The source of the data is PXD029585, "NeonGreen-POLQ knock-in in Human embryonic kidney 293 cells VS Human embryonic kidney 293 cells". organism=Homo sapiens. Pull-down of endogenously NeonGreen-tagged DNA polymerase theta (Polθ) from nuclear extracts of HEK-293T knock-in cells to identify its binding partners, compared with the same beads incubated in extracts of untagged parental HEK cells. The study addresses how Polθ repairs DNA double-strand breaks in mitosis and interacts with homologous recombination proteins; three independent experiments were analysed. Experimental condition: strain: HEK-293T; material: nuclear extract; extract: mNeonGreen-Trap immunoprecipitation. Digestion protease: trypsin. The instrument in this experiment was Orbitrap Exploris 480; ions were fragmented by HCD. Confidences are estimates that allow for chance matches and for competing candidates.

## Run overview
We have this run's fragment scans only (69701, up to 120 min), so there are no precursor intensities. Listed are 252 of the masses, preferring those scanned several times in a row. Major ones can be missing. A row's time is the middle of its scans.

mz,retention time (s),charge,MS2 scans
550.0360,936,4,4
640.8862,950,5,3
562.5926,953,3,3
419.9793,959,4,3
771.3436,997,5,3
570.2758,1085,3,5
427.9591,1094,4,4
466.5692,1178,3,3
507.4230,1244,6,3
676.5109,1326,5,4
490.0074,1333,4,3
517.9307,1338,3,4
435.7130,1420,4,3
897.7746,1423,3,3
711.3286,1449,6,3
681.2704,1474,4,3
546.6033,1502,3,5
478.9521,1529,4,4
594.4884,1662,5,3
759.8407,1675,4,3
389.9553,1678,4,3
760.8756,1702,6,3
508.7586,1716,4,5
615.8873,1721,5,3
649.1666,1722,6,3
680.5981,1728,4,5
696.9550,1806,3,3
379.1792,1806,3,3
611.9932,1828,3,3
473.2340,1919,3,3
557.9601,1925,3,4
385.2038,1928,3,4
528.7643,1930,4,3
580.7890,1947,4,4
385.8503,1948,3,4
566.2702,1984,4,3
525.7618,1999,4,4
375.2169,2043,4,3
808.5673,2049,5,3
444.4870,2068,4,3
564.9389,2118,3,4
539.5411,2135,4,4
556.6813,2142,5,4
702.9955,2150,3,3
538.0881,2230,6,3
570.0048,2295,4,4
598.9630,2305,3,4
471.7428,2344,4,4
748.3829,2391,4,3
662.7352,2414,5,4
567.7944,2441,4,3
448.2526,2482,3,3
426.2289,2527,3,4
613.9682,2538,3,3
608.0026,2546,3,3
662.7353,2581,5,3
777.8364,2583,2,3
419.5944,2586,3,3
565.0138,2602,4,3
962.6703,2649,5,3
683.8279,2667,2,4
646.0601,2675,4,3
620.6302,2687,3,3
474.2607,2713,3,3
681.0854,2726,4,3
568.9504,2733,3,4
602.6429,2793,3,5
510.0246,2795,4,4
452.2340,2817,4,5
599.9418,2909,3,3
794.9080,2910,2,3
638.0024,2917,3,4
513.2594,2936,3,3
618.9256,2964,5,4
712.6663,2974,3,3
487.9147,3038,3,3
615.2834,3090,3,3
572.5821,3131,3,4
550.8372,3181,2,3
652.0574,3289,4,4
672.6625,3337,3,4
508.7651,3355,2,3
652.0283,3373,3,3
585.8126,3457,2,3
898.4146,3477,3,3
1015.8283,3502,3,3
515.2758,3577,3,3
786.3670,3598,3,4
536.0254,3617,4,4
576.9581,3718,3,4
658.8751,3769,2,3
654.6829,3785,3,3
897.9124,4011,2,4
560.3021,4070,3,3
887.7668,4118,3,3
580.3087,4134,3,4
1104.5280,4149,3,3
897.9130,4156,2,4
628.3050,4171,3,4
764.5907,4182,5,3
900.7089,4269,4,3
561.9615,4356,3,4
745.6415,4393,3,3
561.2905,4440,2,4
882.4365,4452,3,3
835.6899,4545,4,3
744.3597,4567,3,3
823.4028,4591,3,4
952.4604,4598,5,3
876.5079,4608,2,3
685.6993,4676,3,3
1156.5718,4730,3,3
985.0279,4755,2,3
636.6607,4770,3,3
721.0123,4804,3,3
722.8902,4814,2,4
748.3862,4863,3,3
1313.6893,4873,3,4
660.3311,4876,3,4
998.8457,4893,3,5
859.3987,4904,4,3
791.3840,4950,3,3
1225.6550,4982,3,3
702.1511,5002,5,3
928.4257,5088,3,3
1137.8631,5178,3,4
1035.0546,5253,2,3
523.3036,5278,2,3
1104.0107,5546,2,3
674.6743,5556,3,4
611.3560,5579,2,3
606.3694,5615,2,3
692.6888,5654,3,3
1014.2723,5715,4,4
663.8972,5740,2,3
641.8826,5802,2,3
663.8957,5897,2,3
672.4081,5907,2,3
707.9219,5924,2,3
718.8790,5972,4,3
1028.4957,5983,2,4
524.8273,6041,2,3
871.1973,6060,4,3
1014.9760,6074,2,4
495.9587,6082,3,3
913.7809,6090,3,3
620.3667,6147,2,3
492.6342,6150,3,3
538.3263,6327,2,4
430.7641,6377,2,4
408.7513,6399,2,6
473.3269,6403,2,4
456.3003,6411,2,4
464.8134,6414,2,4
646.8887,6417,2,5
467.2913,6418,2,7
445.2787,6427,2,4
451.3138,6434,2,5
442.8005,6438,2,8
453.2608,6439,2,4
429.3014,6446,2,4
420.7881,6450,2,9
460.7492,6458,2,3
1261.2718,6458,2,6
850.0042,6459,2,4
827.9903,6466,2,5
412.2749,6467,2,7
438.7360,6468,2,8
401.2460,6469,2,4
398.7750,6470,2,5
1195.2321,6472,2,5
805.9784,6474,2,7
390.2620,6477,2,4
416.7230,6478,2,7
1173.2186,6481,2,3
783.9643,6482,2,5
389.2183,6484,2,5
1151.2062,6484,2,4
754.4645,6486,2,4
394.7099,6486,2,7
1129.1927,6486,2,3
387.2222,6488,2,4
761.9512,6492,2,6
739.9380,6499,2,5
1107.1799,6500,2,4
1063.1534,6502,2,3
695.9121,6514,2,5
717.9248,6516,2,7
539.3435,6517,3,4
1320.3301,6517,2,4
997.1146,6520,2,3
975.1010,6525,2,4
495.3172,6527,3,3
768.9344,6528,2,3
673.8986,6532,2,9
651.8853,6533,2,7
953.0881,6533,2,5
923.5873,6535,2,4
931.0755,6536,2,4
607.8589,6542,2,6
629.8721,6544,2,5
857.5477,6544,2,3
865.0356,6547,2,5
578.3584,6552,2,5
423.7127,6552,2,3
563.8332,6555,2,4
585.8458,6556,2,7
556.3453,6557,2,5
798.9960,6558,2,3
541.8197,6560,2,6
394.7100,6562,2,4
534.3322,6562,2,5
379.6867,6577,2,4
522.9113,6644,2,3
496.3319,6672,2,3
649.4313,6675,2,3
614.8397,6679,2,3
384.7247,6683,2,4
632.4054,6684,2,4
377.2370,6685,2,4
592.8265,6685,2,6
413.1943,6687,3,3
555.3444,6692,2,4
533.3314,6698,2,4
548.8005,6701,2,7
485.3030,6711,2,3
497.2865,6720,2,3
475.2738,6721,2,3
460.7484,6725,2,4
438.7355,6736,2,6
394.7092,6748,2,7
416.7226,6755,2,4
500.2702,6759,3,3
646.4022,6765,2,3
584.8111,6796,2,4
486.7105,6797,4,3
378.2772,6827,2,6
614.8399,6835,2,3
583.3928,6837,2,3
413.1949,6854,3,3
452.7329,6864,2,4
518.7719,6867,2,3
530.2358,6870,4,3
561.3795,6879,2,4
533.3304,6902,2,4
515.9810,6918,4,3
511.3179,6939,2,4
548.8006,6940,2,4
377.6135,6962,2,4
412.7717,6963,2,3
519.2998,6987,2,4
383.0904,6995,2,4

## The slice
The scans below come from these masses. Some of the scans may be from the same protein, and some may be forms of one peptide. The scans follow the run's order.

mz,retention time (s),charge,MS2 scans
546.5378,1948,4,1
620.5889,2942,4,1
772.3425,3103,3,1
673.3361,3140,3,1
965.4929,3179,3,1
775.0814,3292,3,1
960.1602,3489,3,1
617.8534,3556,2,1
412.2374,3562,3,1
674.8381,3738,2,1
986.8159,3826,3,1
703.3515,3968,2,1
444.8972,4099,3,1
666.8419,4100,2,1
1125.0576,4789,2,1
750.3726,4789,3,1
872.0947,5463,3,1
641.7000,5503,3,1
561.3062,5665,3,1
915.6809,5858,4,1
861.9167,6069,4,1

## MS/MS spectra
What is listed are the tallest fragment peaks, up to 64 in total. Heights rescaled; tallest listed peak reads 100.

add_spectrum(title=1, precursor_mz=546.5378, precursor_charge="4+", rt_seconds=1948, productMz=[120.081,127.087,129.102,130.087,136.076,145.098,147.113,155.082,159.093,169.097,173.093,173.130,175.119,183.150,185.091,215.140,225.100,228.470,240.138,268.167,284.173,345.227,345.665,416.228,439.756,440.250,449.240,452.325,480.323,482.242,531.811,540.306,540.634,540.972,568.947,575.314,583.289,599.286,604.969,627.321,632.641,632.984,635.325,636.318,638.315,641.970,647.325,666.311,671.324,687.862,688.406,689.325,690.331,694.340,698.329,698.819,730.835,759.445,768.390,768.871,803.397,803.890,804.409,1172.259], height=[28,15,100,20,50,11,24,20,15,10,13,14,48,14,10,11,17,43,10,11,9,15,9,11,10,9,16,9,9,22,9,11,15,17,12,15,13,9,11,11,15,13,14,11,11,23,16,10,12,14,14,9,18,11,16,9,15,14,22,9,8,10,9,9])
Peptide: GPLVLPAGGGAQDESGSRIHHK
Confidence: 0.90
Protein: PWWP domain-containing DNA repair factor 3A (PWWP3A, Q2TAK8)
Identified fragments: a2 127.087, y1-18 129.102, y1-17 130.087, y1 147.113, b2 155.082, b3 268.167, y2 284.173, a5 452.325, b5 480.323, y10(2+) 583.289, y11-18(2+) 638.315, y11(2+) 647.325, y6-18 759.445, y16(2+) 803.890

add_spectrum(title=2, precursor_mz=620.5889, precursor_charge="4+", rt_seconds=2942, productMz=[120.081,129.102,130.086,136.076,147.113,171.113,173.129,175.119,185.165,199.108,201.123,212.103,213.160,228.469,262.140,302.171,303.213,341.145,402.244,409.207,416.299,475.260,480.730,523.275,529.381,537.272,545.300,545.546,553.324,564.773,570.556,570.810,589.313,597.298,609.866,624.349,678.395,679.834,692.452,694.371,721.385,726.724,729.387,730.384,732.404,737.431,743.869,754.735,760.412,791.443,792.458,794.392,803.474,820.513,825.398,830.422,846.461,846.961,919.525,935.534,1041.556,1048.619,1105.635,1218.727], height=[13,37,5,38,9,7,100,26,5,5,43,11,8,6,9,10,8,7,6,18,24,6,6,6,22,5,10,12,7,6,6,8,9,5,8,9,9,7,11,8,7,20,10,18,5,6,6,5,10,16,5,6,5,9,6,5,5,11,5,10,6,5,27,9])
Peptide: SITPNEKQPEHLGLDQYIIKR
Confidence: 0.99
Protein: Calcium uptake protein 1, mitochondrial (MICU1, Q9BPX6)
Identified fragments: immonium Y 136.076, int LG 171.113, a2 173.129, y1 175.119, int TP 199.108, b2 201.123, int PN 212.103, b3 302.171, y2 303.213, int PNE 341.145, y6-17(2+) 402.244, y3 416.299, y4 529.381, y18(4+) 545.300, y18(4+) M+1 545.546, y9(2+) 553.324, int PNEKQ 597.298, y10(2+) 609.866, y11(2+) 678.395, y5 692.452, y17(3+) 694.371, y18(3+) 726.724, y19(3+) 760.412, y13(2+) 791.443, y6-17 803.474, y6 820.513, b15(2+) 830.422, y14-18(2+) 846.461, y14-17(2+) 846.961, y15(2+) 919.525, y7 935.534, y8 1048.619, y9 1105.635, y10 1218.727

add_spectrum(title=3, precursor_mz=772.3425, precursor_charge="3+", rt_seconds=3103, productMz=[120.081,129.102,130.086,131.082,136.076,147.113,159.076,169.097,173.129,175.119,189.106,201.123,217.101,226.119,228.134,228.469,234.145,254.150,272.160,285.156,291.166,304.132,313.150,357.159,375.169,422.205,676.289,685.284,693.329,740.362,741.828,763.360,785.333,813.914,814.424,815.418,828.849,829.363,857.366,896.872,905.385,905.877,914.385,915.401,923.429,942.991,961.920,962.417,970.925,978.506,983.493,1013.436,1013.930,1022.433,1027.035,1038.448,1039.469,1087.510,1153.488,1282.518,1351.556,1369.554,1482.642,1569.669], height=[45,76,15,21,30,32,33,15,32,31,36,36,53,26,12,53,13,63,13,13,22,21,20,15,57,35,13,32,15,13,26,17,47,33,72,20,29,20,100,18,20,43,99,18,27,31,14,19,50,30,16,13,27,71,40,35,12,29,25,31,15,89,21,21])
Peptide: ASLCLNGSSLSEDDTERDMGSK
Confidence: 0.99
Protein: PWWP domain-containing DNA repair factor 3A (PWWP3A, Q2TAK8)
Identified fragments: y1-18 129.102, y1-17 130.086, a2 131.082, y1 147.113, b2 159.076, int SL-28 173.129, int LC-28 189.106, int SL 201.123, int LC 217.101, int LN 228.134, y2 234.145, b3-18 254.150, b3 272.160, int LNG 285.156, y3 291.166, int SLC 304.132, b4-18 357.159, b4 375.169, y4 422.205, y12(2+) 685.284, y6 693.329, y13(2+) 741.828, y14(2+) 785.333, y15(2+) 828.849, y16(2+) 857.366, y17-18(2+) 905.385, y17-17(2+) 905.877, y17(2+) 914.385, y8 923.429, y18-18(2+) 961.920, y18-17(2+) 962.417, y18(2+) 970.925, y19-18(2+) 1013.436, y19-17(2+) 1013.930, y19(2+) 1022.433, y9 1038.448, y10 1153.488, y11 1282.518, y12-18 1351.556, y12 1369.554, y13 1482.642, y14 1569.669

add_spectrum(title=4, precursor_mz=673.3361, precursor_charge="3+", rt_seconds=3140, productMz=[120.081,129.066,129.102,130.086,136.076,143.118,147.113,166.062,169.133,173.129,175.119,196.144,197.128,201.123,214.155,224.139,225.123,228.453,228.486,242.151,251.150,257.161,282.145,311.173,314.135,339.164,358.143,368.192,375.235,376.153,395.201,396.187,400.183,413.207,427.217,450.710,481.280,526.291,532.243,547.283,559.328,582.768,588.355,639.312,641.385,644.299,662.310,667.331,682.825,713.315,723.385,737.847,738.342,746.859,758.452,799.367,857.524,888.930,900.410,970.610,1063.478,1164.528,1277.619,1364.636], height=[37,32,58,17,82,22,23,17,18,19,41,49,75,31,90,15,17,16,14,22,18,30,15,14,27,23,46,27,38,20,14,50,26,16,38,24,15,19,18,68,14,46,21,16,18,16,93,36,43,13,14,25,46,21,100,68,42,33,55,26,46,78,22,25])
Peptide: QIGGGIQSITYTHNGDISR isolated at M+1
Confidence: 0.80
Protein: DNA-directed RNA polymerase, mitochondrial (POLRMT, O00411), if the peptide is right
Identified fragments: immonium Y 136.076, y1 175.119, a2 214.155, b2-18 224.139, b2-17 225.123, b2 242.151, b3-17 282.145, b4-17 339.164, y3 375.235, b5-18 395.201, b5-17 396.187, int NGDI 400.183, b5 413.207, b6 526.291, y5 547.283, y6-17 644.299, parent-17(3+) 667.331, b8-18 723.385, y13-17(2+) 737.847, y13-17(2+) M+1 738.342
Probable co-eluting peptide: EVM[+15.9949]LVGIGDKIR (2+, m/z 673.38): b3 376.153, y7 758.452, y8 857.524, y9 970.610

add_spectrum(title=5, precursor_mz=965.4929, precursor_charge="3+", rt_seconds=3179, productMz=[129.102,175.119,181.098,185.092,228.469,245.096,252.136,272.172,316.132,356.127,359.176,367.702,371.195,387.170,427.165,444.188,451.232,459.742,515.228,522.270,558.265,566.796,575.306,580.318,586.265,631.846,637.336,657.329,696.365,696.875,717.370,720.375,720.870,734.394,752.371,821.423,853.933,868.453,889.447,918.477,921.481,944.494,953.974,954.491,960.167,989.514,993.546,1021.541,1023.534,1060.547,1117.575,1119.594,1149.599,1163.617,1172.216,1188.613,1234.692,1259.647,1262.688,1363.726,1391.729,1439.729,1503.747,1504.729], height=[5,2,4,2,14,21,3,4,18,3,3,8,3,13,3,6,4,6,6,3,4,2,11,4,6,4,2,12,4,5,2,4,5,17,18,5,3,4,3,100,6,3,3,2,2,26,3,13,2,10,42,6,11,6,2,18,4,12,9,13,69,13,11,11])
Peptide: LDGSQRPPAVQLEPM[+15.9949]AAGAAPSPGPGPGPR
Confidence: 0.99
Protein: PWWP domain-containing DNA repair factor 3A (PWWP3A, Q2TAK8)
Identified fragments: y1 175.119, int PS 185.092, int PM[+15.9949] 245.096, int PGP 252.136, y2 272.172, int PM[+15.9949]A 316.132, y8(2+) 367.702, int QLE 371.195, int PM[+15.9949]AA 387.170, int PM[+15.9949]AAG 444.188, y10-17(2+) 451.232, y10(2+) 459.742, int PM[+15.9949]AAGA 515.228, y12-17(2+) 522.270, b11-17(2+) 566.796, b11(2+) 575.306, y6 580.318, b12(2+) 631.846, y7 637.336, b6 657.329, b13(2+) 696.365, y8-17 717.370, y17-64(2+) 720.375, y8 734.394, y17(2+) 752.371, y9 821.423, b16(2+) 853.933, b17(2+) 889.447, y10 918.477, y11 989.514, a10 993.546, b10 1021.541, y12 1060.547, y13 1117.575, b11 1149.599, y14 1188.613, a12 1234.692, y15 1259.647, b12 1262.688, a13 1363.726, b13 1391.729, y17-64 1439.729, y17 1503.747

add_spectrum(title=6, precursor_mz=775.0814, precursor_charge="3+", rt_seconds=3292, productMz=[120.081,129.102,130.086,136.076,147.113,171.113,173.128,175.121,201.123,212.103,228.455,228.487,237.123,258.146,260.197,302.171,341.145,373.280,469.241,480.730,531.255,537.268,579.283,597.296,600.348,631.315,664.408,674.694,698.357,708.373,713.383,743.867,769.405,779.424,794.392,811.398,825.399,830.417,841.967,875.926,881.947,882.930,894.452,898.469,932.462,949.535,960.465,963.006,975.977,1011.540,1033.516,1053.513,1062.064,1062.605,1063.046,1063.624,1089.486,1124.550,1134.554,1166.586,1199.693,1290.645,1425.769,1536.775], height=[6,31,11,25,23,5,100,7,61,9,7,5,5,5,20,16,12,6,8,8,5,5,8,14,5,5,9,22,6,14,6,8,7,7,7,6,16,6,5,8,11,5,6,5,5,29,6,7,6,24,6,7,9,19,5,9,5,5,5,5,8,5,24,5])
Against scan 2, this peptide measures about 156.10 Da lighter. Shared peaks include that scan's b2, b3 and b15(2+). Shifted by that mass: scan 2's y2 to 147.113 (y1 here), y3 to 260.197 (y2 here), y4 to 373.280 (y3 here), y6 to 664.408 (y5 here), y7 to 779.424 (y6 here).
Peptide: SITPNEKQPEHLGLDQYIIK
Confidence: 0.99
Protein: Calcium uptake protein 1, mitochondrial (MICU1, Q9BPX6)
Identified fragments: y1-18 129.102, y1-17 130.086, immonium Y 136.076, y1 147.113, int LG 171.113, a2 173.128, b2 201.123, int PN 212.103, int EK 258.146, y2 260.197, b3 302.171, int PNE 341.145, y3 373.280, int PNEK 469.241, int PNEKQ 597.296, y10(2+) 600.348, b11(2+) 631.315, y5 664.408, y17(3+) 674.694, y18(3+) 708.373, y12(2+) 713.383, parent-17(3+) 769.405, y6 779.424, b15(2+) 830.417, b16(2+) 894.452, b8 898.469, y8 949.535, y16(2+) 963.006, b17(2+) 975.977, y17(2+) 1011.540, y18(2+) 1062.064, y9 1062.605, b10 1124.550, y10 1199.693, y12 1425.769

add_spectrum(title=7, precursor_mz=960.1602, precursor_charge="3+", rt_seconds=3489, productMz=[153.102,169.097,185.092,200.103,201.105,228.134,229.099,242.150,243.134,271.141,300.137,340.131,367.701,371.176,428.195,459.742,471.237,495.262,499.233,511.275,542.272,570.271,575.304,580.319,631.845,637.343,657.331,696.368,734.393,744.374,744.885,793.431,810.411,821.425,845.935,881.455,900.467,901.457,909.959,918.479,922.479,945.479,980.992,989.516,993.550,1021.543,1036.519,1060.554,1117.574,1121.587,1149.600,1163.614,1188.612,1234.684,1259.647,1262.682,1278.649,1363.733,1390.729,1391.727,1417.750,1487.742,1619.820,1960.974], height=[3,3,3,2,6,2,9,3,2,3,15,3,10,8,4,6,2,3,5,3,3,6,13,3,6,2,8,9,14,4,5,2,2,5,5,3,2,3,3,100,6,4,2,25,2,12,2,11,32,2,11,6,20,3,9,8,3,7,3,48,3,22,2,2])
Compared with scan 5, the neutral mass is about 16.00 Da lighter. The peaks in common include that scan's y9, y10, y10(2+), y11, y12, y13, y14 and y15. Moved by the same mass, divided by the ion's charge: scan 5's b16(2+) to 845.935, b17(2+) to 881.455, y17 to 1487.742, y17(2+) to 744.374.
Peptide: LDGSQRPPAVQLEPMAAGAAPSPGPGPGPR
Confidence: 0.99
Protein: PWWP domain-containing DNA repair factor 3A (PWWP3A, Q2TAK8)
Identified fragments: int PA 169.097, int PS 185.092, int AAG 200.103, int PM-28 201.105, int VQ 228.134, int PM 229.099, int QL 242.150, int LE 243.134, int AAGA 271.141, int PMA 300.137, y8(2+) 367.701, int PMAA 371.176, int PMAAG 428.195, y10(2+) 459.742, y11(2+) 495.262, int PMAAGA 499.233, b10(2+) 511.275, b11(2+) 575.304, y6 580.319, b12(2+) 631.845, y7 637.343, b6 657.331, b13(2+) 696.368, y8 734.393, y17(2+) 744.374, b15(2+) 810.411, y9 821.425, b16(2+) 845.935, b17(2+) 881.455, y10-18 900.467, y10-17 901.457, b18(2+) 909.959, y10 918.479, b9 922.479, b19(2+) 945.479, b20(2+) 980.992, y11 989.516, a10 993.550, b10 1021.543, y12 1060.554, y13 1117.574, b11 1149.600, y14 1188.612, a12 1234.684, y15 1259.647, b12 1262.682, a13 1363.733, b13 1391.727, y17 1487.742, b15 1619.820, b20 1960.974

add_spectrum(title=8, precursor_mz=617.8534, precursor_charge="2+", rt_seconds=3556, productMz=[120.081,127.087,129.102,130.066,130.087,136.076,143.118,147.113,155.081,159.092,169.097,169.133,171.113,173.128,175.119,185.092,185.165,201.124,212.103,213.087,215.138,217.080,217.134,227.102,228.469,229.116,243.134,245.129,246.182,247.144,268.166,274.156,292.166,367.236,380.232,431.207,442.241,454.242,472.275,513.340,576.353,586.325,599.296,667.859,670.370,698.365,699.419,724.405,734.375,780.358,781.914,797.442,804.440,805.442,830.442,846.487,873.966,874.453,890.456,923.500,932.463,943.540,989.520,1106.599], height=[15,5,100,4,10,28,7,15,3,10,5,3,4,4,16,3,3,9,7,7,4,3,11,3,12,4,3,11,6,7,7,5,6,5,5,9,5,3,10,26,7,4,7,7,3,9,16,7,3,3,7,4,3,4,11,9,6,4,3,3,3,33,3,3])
Peptide: KYPFWPAVVK
Confidence: 0.99
Protein: PWWP domain-containing DNA repair factor 3A (PWWP3A, Q2TAK8)
Identified fragments: immonium F 120.081, y1-18 129.102, y1-17 130.087, immonium Y 136.076, y1 147.113, immonium W 159.092, y2 246.182, int PAV 268.166, b2-18 274.156, b2 292.166, int PAVV 367.236, int PFW 431.207, int WPAV 454.242, y8(2+) 472.275, y5 513.340, int PFWPA 599.296, int PFWPAV 698.365, y6 699.419, y7 846.487, b7 890.456, y8 943.540, b8 989.520, y9 1106.599

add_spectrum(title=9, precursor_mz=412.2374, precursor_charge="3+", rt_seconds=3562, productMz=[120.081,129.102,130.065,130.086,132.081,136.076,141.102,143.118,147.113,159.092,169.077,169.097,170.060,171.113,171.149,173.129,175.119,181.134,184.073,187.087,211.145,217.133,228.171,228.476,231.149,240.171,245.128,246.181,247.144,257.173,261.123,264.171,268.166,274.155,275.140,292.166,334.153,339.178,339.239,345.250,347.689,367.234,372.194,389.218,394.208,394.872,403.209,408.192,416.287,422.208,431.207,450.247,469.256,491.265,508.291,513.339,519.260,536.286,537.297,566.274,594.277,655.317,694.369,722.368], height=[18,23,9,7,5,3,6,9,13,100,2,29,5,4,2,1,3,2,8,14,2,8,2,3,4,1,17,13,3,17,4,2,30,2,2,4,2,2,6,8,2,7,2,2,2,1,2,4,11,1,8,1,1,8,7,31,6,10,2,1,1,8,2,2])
The same neutral mass as scan 8, at another charge and at about the same time. The peaks in common include that scan's b2, y1, y2 and y5.
Peptide: KYPFWPAVVK
Confidence: 0.99
Protein: PWWP domain-containing DNA repair factor 3A (PWWP3A, Q2TAK8)
Identified fragments: immonium F 120.081, y1-18 129.102, y1-17 130.086, immonium Y 136.076, int PA-28 141.102, int AV-28 143.118, y1 147.113, immonium W 159.092, int PA 169.097, int AV 171.113, y3(2+) 173.129, int PF-28 217.133, y2-18 228.171, int PF 245.128, y2 246.181, y5(2+) 257.173, int YP 261.123, a2 264.171, int PAV 268.166, b2-18 274.155, b2-17 275.140, b2 292.166, int FW 334.153, y3 345.250, int PAVV 367.234, b3-17 372.194, b3 389.218, int YPF 408.192, y4 416.287, int PFW 431.207, a4 508.291, y5 513.339, b4-17 519.260, b4 536.286, a5 694.369, b5 722.368

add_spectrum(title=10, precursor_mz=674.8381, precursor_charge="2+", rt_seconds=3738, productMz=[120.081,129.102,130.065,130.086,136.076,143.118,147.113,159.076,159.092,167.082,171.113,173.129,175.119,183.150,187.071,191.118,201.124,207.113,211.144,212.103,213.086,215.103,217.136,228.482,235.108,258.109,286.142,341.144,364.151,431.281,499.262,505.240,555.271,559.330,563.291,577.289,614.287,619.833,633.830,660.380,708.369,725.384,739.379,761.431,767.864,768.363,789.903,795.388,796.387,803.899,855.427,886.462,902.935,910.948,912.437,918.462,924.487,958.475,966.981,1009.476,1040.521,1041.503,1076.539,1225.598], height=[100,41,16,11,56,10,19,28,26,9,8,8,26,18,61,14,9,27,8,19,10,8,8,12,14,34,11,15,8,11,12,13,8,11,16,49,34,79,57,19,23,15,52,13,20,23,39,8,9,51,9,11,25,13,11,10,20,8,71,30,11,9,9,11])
Peptide: SFEVGM[+15.9949]LVWHK
Confidence: 0.55
Protein: PWWP domain-containing DNA repair factor 3A (PWWP3A, Q2TAK8), if the peptide is right
Identified fragments: immonium F 120.081, y1-18 129.102, y1-17 130.086, y1 147.113, immonium W 159.092, a2 207.113, b2 235.108, b3 364.151, y7 886.462

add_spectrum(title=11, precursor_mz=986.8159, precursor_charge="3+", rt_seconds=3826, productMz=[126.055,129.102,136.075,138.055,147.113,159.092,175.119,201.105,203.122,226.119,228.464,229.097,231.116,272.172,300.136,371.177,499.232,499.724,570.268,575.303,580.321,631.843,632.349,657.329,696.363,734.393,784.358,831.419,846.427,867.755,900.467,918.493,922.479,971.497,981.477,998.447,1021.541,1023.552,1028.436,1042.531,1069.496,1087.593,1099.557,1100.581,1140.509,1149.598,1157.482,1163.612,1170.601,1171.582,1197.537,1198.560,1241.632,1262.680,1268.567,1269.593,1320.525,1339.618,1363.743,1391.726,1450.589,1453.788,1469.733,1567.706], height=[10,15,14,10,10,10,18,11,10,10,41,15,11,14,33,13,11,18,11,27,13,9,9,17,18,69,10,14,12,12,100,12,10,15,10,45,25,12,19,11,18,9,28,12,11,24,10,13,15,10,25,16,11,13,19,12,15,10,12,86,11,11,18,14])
Relative to scan 7, this peptide measures about 79.97 Da heavier. Shared peaks include scan 7's b11, b11(2+), b12, b12(2+), b13, b13(2+), y6 and y8. Shifted by that mass, divided by the ion's charge: that scan's y10 to 998.447, y10(2+) to 499.724, y11 to 1069.496, y12 to 1140.509, y13 to 1197.537.
Peptide: LDGSQRPPAVQLEPMAAGAAPS[+79.9663]PGPGPGPR
Confidence: 0.99
Protein: PWWP domain-containing DNA repair factor 3A (PWWP3A, Q2TAK8)
Identified fragments: y1 175.119, y2 272.172, int PMA 300.136, int PMAA 371.177, int PMAAGA 499.232, y10(2+) 499.724, b11(2+) 575.303, y6 580.321, b12(2+) 631.843, b12(2+) M+1 632.349, b6 657.329, b13(2+) 696.363, y8 734.393, y17(2+) 784.358, y10-98 900.467, b9 922.479, y11-98 971.497, y10 998.447, b10 1021.541, y12-98 1042.531, y11 1069.496, y13-98 1099.557, y12 1140.509, b11 1149.598, y14-98 1170.601, y13 1197.537, y15-98 1241.632, b12 1262.680, y14 1268.567, y15 1339.618, b13 1391.726, y17-98 1469.733, y17 1567.706

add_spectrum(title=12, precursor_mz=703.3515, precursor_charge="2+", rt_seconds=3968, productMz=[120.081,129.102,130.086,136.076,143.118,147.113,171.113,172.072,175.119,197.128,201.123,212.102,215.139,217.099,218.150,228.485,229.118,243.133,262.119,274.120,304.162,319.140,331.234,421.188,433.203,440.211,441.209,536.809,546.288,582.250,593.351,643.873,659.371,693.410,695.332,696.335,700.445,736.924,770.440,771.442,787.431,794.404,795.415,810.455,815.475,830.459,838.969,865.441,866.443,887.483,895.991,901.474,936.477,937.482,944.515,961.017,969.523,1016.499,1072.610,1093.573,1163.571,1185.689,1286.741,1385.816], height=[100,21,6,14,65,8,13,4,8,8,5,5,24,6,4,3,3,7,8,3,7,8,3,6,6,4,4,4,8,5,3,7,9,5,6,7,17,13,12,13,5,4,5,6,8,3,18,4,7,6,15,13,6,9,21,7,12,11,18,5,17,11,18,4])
Peptide: EIFDNQLLEER
Confidence: 0.99
Protein: PWWP domain-containing DNA repair factor 3A (PWWP3A, Q2TAK8)
Identified fragments: immonium F 120.081, y1 175.119, a2 215.139, b2 243.133, y2 304.162, y3 433.203, y4 546.288, y5 659.371, y6 787.431, y7 901.474, y8 1016.499, y9 1163.571
Probable co-eluting peptide: GIFNGFSVTLKEDGVRGLAK (3+, m/z 703.39): y1 147.113, b2 171.113, y2 218.150, y3 331.234, y7 700.445, y8 815.475, y9 944.515, y10 1072.610, y11 1185.689, y12 1286.741, y13 1385.816

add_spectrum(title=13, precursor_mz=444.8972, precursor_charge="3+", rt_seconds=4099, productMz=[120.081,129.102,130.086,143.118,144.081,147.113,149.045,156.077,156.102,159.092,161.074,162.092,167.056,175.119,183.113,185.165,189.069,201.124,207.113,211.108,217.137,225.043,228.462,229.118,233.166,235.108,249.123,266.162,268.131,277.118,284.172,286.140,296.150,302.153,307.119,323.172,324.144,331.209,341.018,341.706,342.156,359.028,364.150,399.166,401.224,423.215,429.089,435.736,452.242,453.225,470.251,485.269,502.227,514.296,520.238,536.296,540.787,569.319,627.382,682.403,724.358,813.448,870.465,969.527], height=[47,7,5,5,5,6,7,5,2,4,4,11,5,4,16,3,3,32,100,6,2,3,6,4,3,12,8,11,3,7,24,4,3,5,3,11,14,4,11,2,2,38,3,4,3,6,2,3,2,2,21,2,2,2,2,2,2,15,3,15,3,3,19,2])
Peptide: SFEVGMLVWHK
Confidence: 0.99
Protein: PWWP domain-containing DNA repair factor 3A (PWWP3A, Q2TAK8)
Identified fragments: immonium F 120.081, y1-18 129.102, y1-17 130.086, y1 147.113, immonium W 159.092, int GM-28 161.074, int GM 189.069, int EV-28 201.124, a2 207.113, int EV-18 211.108, int EV 229.118, b2 235.108, int FE-28 249.123, y2-18 266.162, int EVG-18 268.131, int FE 277.118, y2 284.172, int EVG 286.140, int WH-28 296.150, int GML 302.153, int WH 324.144, y5(2+) 341.706, b3 364.150, int VGML 401.224, int VWH 423.215, y7(2+) 435.736, y3-18 452.242, y3-17 453.225, y3 470.251, y8(2+) 485.269, b5-18 502.227, b5 520.238, int LVWH 536.296, y9-18(2+) 540.787, y4 569.319, y5 682.403, y6 813.448, y7 870.465, y8 969.527

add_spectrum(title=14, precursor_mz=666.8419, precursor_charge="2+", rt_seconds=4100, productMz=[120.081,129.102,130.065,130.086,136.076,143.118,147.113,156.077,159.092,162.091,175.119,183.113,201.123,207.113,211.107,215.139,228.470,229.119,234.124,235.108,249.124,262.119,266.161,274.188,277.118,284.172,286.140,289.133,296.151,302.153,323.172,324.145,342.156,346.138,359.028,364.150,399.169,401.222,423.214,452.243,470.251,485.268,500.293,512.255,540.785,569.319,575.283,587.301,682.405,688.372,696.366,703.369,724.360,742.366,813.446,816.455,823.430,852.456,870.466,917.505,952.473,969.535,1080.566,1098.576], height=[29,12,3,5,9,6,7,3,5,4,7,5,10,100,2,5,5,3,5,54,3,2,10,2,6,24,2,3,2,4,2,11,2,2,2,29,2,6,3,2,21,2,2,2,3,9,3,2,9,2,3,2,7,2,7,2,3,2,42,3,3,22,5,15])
The same neutral mass as scan 13, in a different charge state and at about the same time. The peaks in common include that scan's y2, y3, y4, y5, y6, y7, y8 and y8(2+).
Peptide: SFEVGMLVWHK
Confidence: 0.99
Protein: PWWP domain-containing DNA repair factor 3A (PWWP3A, Q2TAK8)
Identified fragments: immonium F 120.081, y1-18 129.102, y1-17 130.086, y1 147.113, immonium W 159.092, int EV-28 201.123, a2 207.113, int EV-18 211.107, int EV 229.119, b2 235.108, int FE-28 249.124, y2-18 266.161, int FE 277.118, y2 284.172, int EVG 286.140, int WH-28 296.151, int GML 302.153, int WH 324.145, b3-18 346.138, b3 364.150, int VGML 401.222, int VWH 423.214, y3-18 452.243, y3 470.251, y8(2+) 485.268, y9-18(2+) 540.785, y4 569.319, y5 682.405, y6 813.446, y7 870.466, y8 969.535, y9-18 1080.566, y9 1098.576

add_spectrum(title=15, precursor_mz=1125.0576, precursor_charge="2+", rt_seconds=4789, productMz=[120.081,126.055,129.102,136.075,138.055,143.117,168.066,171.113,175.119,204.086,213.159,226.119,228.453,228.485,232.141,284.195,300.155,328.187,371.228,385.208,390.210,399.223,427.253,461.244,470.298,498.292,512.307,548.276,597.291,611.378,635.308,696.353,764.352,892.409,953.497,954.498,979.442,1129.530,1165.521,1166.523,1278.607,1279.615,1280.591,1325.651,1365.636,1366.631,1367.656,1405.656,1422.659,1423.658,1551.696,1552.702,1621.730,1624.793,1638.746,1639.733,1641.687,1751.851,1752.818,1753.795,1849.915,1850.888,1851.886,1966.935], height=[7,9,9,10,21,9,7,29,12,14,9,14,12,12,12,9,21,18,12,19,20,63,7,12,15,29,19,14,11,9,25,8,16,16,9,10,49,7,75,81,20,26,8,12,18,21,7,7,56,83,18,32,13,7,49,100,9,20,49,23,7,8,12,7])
Peptide: VALDVLSEGSIWSQESSAGTGR
Confidence: 0.99
Protein: PWWP domain-containing DNA repair factor 3A (PWWP3A, Q2TAK8)
Identified fragments: a2 143.117, b2 171.113, y1 175.119, int VL 213.159, y2 232.141, b3 284.195, int ALD 300.155, int LDV 328.187, a4 371.228, y4 390.210, b4 399.223, y5 461.244, a5 470.298, b5 498.292, y6 548.276, b6 611.378, y7 635.308, y8 764.352, y9 892.409, b10-18 953.497, b10-18 M+1 954.498, y10 979.442, y11 1165.521, y11 M+1 1166.523, y12 1278.607, y12 M+1 1279.615, y13 1365.636, y13 M+1 1366.631, y14 1422.659, y14 M+1 1423.658, y15 1551.696, y15 M+1 1552.702, y16 1638.746, y18 1850.888, y18 M+1 1851.886

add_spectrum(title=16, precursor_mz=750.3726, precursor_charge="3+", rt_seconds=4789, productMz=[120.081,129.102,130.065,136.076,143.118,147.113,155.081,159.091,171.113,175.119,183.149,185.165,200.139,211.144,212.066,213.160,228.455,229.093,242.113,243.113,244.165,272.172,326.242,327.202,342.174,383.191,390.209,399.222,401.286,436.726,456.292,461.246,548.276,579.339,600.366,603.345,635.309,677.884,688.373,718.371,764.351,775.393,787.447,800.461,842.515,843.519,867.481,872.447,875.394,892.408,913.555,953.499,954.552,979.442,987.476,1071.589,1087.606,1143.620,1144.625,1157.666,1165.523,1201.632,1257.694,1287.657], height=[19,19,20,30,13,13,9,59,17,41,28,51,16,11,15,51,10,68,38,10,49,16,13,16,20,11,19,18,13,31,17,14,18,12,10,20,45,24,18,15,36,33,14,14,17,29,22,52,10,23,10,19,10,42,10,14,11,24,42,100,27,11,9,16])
Same neutral mass as scan 15, in a different charge state and at about the same time. The peaks in common include scan 15's y4, y5, y6, y7, y8, y9, y10 and y11.
Peptide: VALDVLSEGSIWSQESSAGTGR
Confidence: 0.99
Protein: PWWP domain-containing DNA repair factor 3A (PWWP3A, Q2TAK8)
Identified fragments: a2 143.118, immonium W 159.091, b2 171.113, y1 175.119, y4 390.209, b4 399.222, y5 461.246, y6 548.276, y7 635.309, y8 764.351, y9 892.408, b10-18 953.499, y10 979.442, y11 1165.523

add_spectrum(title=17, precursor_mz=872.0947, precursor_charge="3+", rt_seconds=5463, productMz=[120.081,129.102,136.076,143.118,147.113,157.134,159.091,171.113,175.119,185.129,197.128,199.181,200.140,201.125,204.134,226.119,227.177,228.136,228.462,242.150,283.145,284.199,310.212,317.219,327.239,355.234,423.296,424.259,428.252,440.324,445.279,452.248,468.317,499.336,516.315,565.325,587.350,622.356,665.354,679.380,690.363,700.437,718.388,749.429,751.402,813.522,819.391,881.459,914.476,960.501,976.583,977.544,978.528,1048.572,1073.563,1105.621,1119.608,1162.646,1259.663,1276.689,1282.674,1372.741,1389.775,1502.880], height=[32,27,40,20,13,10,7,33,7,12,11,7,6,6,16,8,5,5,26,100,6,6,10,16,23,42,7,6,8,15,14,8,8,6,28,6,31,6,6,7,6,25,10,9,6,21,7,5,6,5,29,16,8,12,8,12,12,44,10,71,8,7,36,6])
Peptide: LGCGSFAGSFLEYYAADISYPVRK
Confidence: 0.90
Protein: PWWP domain-containing DNA repair factor 3A (PWWP3A, Q2TAK8)
Identified fragments: immonium F 120.081, y1-18 129.102, immonium Y 136.076, a2 143.118, y1 147.113, b2 171.113, y4 499.336, y6 749.429, y8-17 960.501, y8 977.544, y9 1048.572, y10 1119.608, y11 1282.674
Probable co-eluting peptide: GLALLNGEYLLAAQLGK (2+, m/z 872.51): y2 204.134, b3 242.150, y3 317.219, b4 355.234, y4 445.279, b5 468.317, y5 516.315, y6 587.350, y7 700.437, y8 813.522, y9 976.583, y10 1105.621, y11 1162.646, y12 1276.689, y13 1389.775

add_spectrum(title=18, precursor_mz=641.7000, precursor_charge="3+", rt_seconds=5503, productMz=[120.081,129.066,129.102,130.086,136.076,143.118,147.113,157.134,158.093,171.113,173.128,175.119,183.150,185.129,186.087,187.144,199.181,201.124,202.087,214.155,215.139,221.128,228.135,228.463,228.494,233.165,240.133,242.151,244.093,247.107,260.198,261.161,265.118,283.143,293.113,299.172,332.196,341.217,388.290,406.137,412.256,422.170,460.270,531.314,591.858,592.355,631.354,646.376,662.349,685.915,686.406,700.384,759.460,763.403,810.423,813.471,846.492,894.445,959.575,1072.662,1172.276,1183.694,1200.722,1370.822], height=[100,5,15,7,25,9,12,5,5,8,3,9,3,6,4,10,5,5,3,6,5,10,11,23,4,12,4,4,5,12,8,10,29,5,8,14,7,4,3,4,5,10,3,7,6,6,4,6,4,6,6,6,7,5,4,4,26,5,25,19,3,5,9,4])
Peptide: EYFLAVQILSLEEKIK
Confidence: 0.99
Protein: PWWP domain-containing DNA repair factor 3A (PWWP3A, Q2TAK8)
Identified fragments: immonium F 120.081, y1-18 129.102, y1-17 130.086, immonium Y 136.076, int AV-28 143.118, y1 147.113, int LA-28 157.134, int AV 171.113, int LS-28 173.128, int LA 185.129, int LS 201.124, int QI-28 214.155, int VQ 228.135, int FL-28 233.165, int QI 242.151, y2 260.198, int FL 261.161, a2 265.118, b2 293.113, int AVQ 299.172, int FLA 332.196, int VQI 341.217, y3 388.290, int LAVQ 412.256, b3-18 422.170, y10-18(2+) 591.858, y10-17(2+) 592.355, y5 646.376, y12(2+) 685.915, y6 759.460, y7 846.492, y8 959.575, y9 1072.662, y10-17 1183.694, y10 1200.722, y12 1370.822

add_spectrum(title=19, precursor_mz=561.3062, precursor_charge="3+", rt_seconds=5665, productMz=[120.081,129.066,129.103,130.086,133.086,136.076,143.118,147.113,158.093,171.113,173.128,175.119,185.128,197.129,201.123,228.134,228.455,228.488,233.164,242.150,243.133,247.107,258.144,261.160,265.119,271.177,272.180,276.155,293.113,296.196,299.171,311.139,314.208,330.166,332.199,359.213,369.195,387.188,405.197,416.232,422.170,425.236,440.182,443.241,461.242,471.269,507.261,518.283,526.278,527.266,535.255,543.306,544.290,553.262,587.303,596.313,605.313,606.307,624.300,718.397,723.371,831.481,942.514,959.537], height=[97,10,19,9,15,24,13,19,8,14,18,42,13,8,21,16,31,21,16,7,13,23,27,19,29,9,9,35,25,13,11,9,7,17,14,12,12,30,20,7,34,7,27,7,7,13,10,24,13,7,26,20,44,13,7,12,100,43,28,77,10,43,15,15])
Against scan 18, this peptide measures about 241.18 Da lighter. Recurring here: scan 18's b2 and y1. Shifted by that mass: that scan's y5 to 405.197 (y3 here), y6 to 518.283 (y4 here), y7 to 605.313 (y5 here), y8 to 718.397 (y6 here), y9 to 831.481 (y7 here).
Peptide: EYFLAVQILSLEEK
Confidence: 0.99
Protein: PWWP domain-containing DNA repair factor 3A (PWWP3A, Q2TAK8)
Identified fragments: immonium F 120.081, y1-18 129.103, y1-17 130.086, immonium Y 136.076, int AV-28 143.118, y1 147.113, int AV 171.113, int LS-28 173.128, int LA 185.128, int LS 201.123, int VQ 228.134, int FL-28 233.164, int QI 242.150, int LE 243.133, y2-18 258.144, int FL 261.160, a2 265.119, y2 276.155, b2 293.113, int ILS-18 296.196, int AVQ 299.171, int YF 311.139, int ILS 314.208, int SLE 330.166, int FLA 332.199, y3-18 387.188, y3 405.197, b3-18 422.170, b3 440.182, y8-18(2+) 471.269, y4 518.283, b4-18 535.255, b4 553.262, y5-18 587.303, y5 605.313, b5 624.300, y6 718.397, b6 723.371, y7 831.481, y8-17 942.514, y8 959.537

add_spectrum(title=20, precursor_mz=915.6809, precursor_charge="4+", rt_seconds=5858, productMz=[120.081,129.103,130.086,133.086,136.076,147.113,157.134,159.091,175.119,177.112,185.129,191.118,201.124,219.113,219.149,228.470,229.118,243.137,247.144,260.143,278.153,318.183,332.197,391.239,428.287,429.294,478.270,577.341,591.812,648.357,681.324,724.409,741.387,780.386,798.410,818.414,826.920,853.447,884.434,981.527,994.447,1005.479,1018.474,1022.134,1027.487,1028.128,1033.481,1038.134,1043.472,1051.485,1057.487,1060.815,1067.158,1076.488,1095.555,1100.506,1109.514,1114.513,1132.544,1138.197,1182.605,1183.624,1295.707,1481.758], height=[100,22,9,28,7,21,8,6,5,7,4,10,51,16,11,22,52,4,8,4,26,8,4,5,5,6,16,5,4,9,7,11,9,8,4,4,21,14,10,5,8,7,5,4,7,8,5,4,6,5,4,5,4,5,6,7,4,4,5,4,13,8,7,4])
Peptide: VELSDHVCDVVFALFDCDGNGELSNKEFVSIMK
Confidence: 0.99
Protein: Calcium uptake protein 1, mitochondrial (MICU1, Q9BPX6)
Identified fragments: immonium F 120.081, y1-18 129.103, y1-17 130.086, y1 147.113, int AL-28 157.134, int AL 185.129, int FA-28 191.118, a2 201.124, int FA 219.113, int VF-28 219.149, b2 229.118, int VF 247.144, y2-18 260.143, y2 278.153, int VFA 318.183, int FAL 332.197, y3 391.239, y4 478.270, y5 577.341, y10(2+) 591.812, y11(2+) 648.357, b6 681.324, y6 724.409, y13(2+) 741.387, b7 780.386, y14(2+) 798.410, y15-17(2+) 818.414, y15(2+) 826.920, y7 853.447, y16(2+) 884.434, y20-18(2+) 1114.513, y10 1182.605, y11 1295.707, y13 1481.758

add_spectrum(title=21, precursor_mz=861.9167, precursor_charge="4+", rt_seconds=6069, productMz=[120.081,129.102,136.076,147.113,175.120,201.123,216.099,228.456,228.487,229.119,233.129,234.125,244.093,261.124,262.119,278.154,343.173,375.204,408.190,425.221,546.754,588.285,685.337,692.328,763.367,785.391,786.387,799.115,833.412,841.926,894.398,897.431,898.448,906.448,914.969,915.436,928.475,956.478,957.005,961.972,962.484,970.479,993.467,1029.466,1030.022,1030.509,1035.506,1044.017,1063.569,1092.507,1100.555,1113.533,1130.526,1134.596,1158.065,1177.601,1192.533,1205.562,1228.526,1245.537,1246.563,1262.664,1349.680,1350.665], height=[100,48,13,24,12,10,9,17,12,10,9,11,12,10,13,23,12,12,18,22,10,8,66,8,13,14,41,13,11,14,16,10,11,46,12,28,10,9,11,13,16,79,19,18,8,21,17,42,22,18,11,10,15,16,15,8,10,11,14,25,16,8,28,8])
Peptide: KASFEEASNQLINHIEQFLDTNETPYFMK
Confidence: 0.99
Protein: X-ray repair cross-complementing protein 5 (XRCC5, P13010)
Identified fragments: immonium F 120.081, y1-18 129.102, immonium Y 136.076, y1 147.113, int LD-28 201.123, int TN 216.099, int LD 229.119, int NE 244.093, y2-17 261.124, y2 278.154, y5(2+) 343.173, y3-17 408.190, y3 425.221, b10(2+) 546.754, y4 588.285, y5 685.337, b6 692.328, b7 763.367, b14(2+) 785.391, y6 786.387, b15-17(2+) 833.412, b15(2+) 841.926, y7-18 897.431, b16(2+) 906.448, y7 915.436, b17-17(2+) 961.972, b17(2+) 970.479, y8 1029.466, b18-17(2+) 1035.506, b18(2+) 1044.017, b10 1092.507, b19(2+) 1100.555, y9 1130.526, b20(2+) 1158.065, b11 1205.562, y10-17 1228.526, y10 1245.537

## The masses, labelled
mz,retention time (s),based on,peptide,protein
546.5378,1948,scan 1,GPLVLPAGGGAQDESGSRIHHK,PWWP3A
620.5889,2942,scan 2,SITPNEKQPEHLGLDQYIIKR,MICU1
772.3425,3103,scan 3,ASLCLNGSSLSEDDTERDMGSK,PWWP3A
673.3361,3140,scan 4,QIGGGIQSITYTHNGDISR isolated at M+1 (uncertain),"POLRMT, if the peptide is right"
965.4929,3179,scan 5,LDGSQRPPAVQLEPM[+15.9949]AAGAAPSPGPGPGPR,PWWP3A
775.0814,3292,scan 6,SITPNEKQPEHLGLDQYIIK,MICU1
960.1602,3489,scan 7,LDGSQRPPAVQLEPMAAGAAPSPGPGPGPR,PWWP3A
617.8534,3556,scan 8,KYPFWPAVVK,PWWP3A
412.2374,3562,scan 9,KYPFWPAVVK,PWWP3A
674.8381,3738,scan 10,SFEVGM[+15.9949]LVWHK (uncertain),"PWWP3A, if the peptide is right"
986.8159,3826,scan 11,LDGSQRPPAVQLEPMAAGAAPS[+79.9663]PGPGPGPR,PWWP3A
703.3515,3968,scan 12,EIFDNQLLEER,PWWP3A
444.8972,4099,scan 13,SFEVGMLVWHK,PWWP3A
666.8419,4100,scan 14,SFEVGMLVWHK,PWWP3A
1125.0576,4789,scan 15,VALDVLSEGSIWSQESSAGTGR,PWWP3A
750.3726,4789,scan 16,VALDVLSEGSIWSQESSAGTGR,PWWP3A
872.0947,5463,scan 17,LGCGSFAGSFLEYYAADISYPVRK,PWWP3A
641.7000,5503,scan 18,EYFLAVQILSLEEKIK,PWWP3A
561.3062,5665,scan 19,EYFLAVQILSLEEK,PWWP3A
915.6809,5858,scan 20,VELSDHVCDVVFALFDCDGNGELSNKEFVSIMK,MICU1
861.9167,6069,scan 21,KASFEEASNQLINHIEQFLDTNETPYFMK,XRCC5

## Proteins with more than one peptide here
- Scans 1, 3, 5, 7, 8, 9, 11, 12, 13, 14, 15, 16, 17, 18 and 19: 10 peptides of PWWP domain-containing DNA repair factor 3A (PWWP3A, Q2TAK8). These scans cover residues 35-50, 93-114, 188-209, 225-246, 305-334, 408-418, 421-430, 499-522 and 695-705 of its 710 residues. Scan 10 may belong here too.
- Scans 2, 6 and 20: 3 peptides of Calcium uptake protein 1, mitochondrial (MICU1, Q9BPX6). These scans cover residues 155-175 and 406-438 of its 476 residues.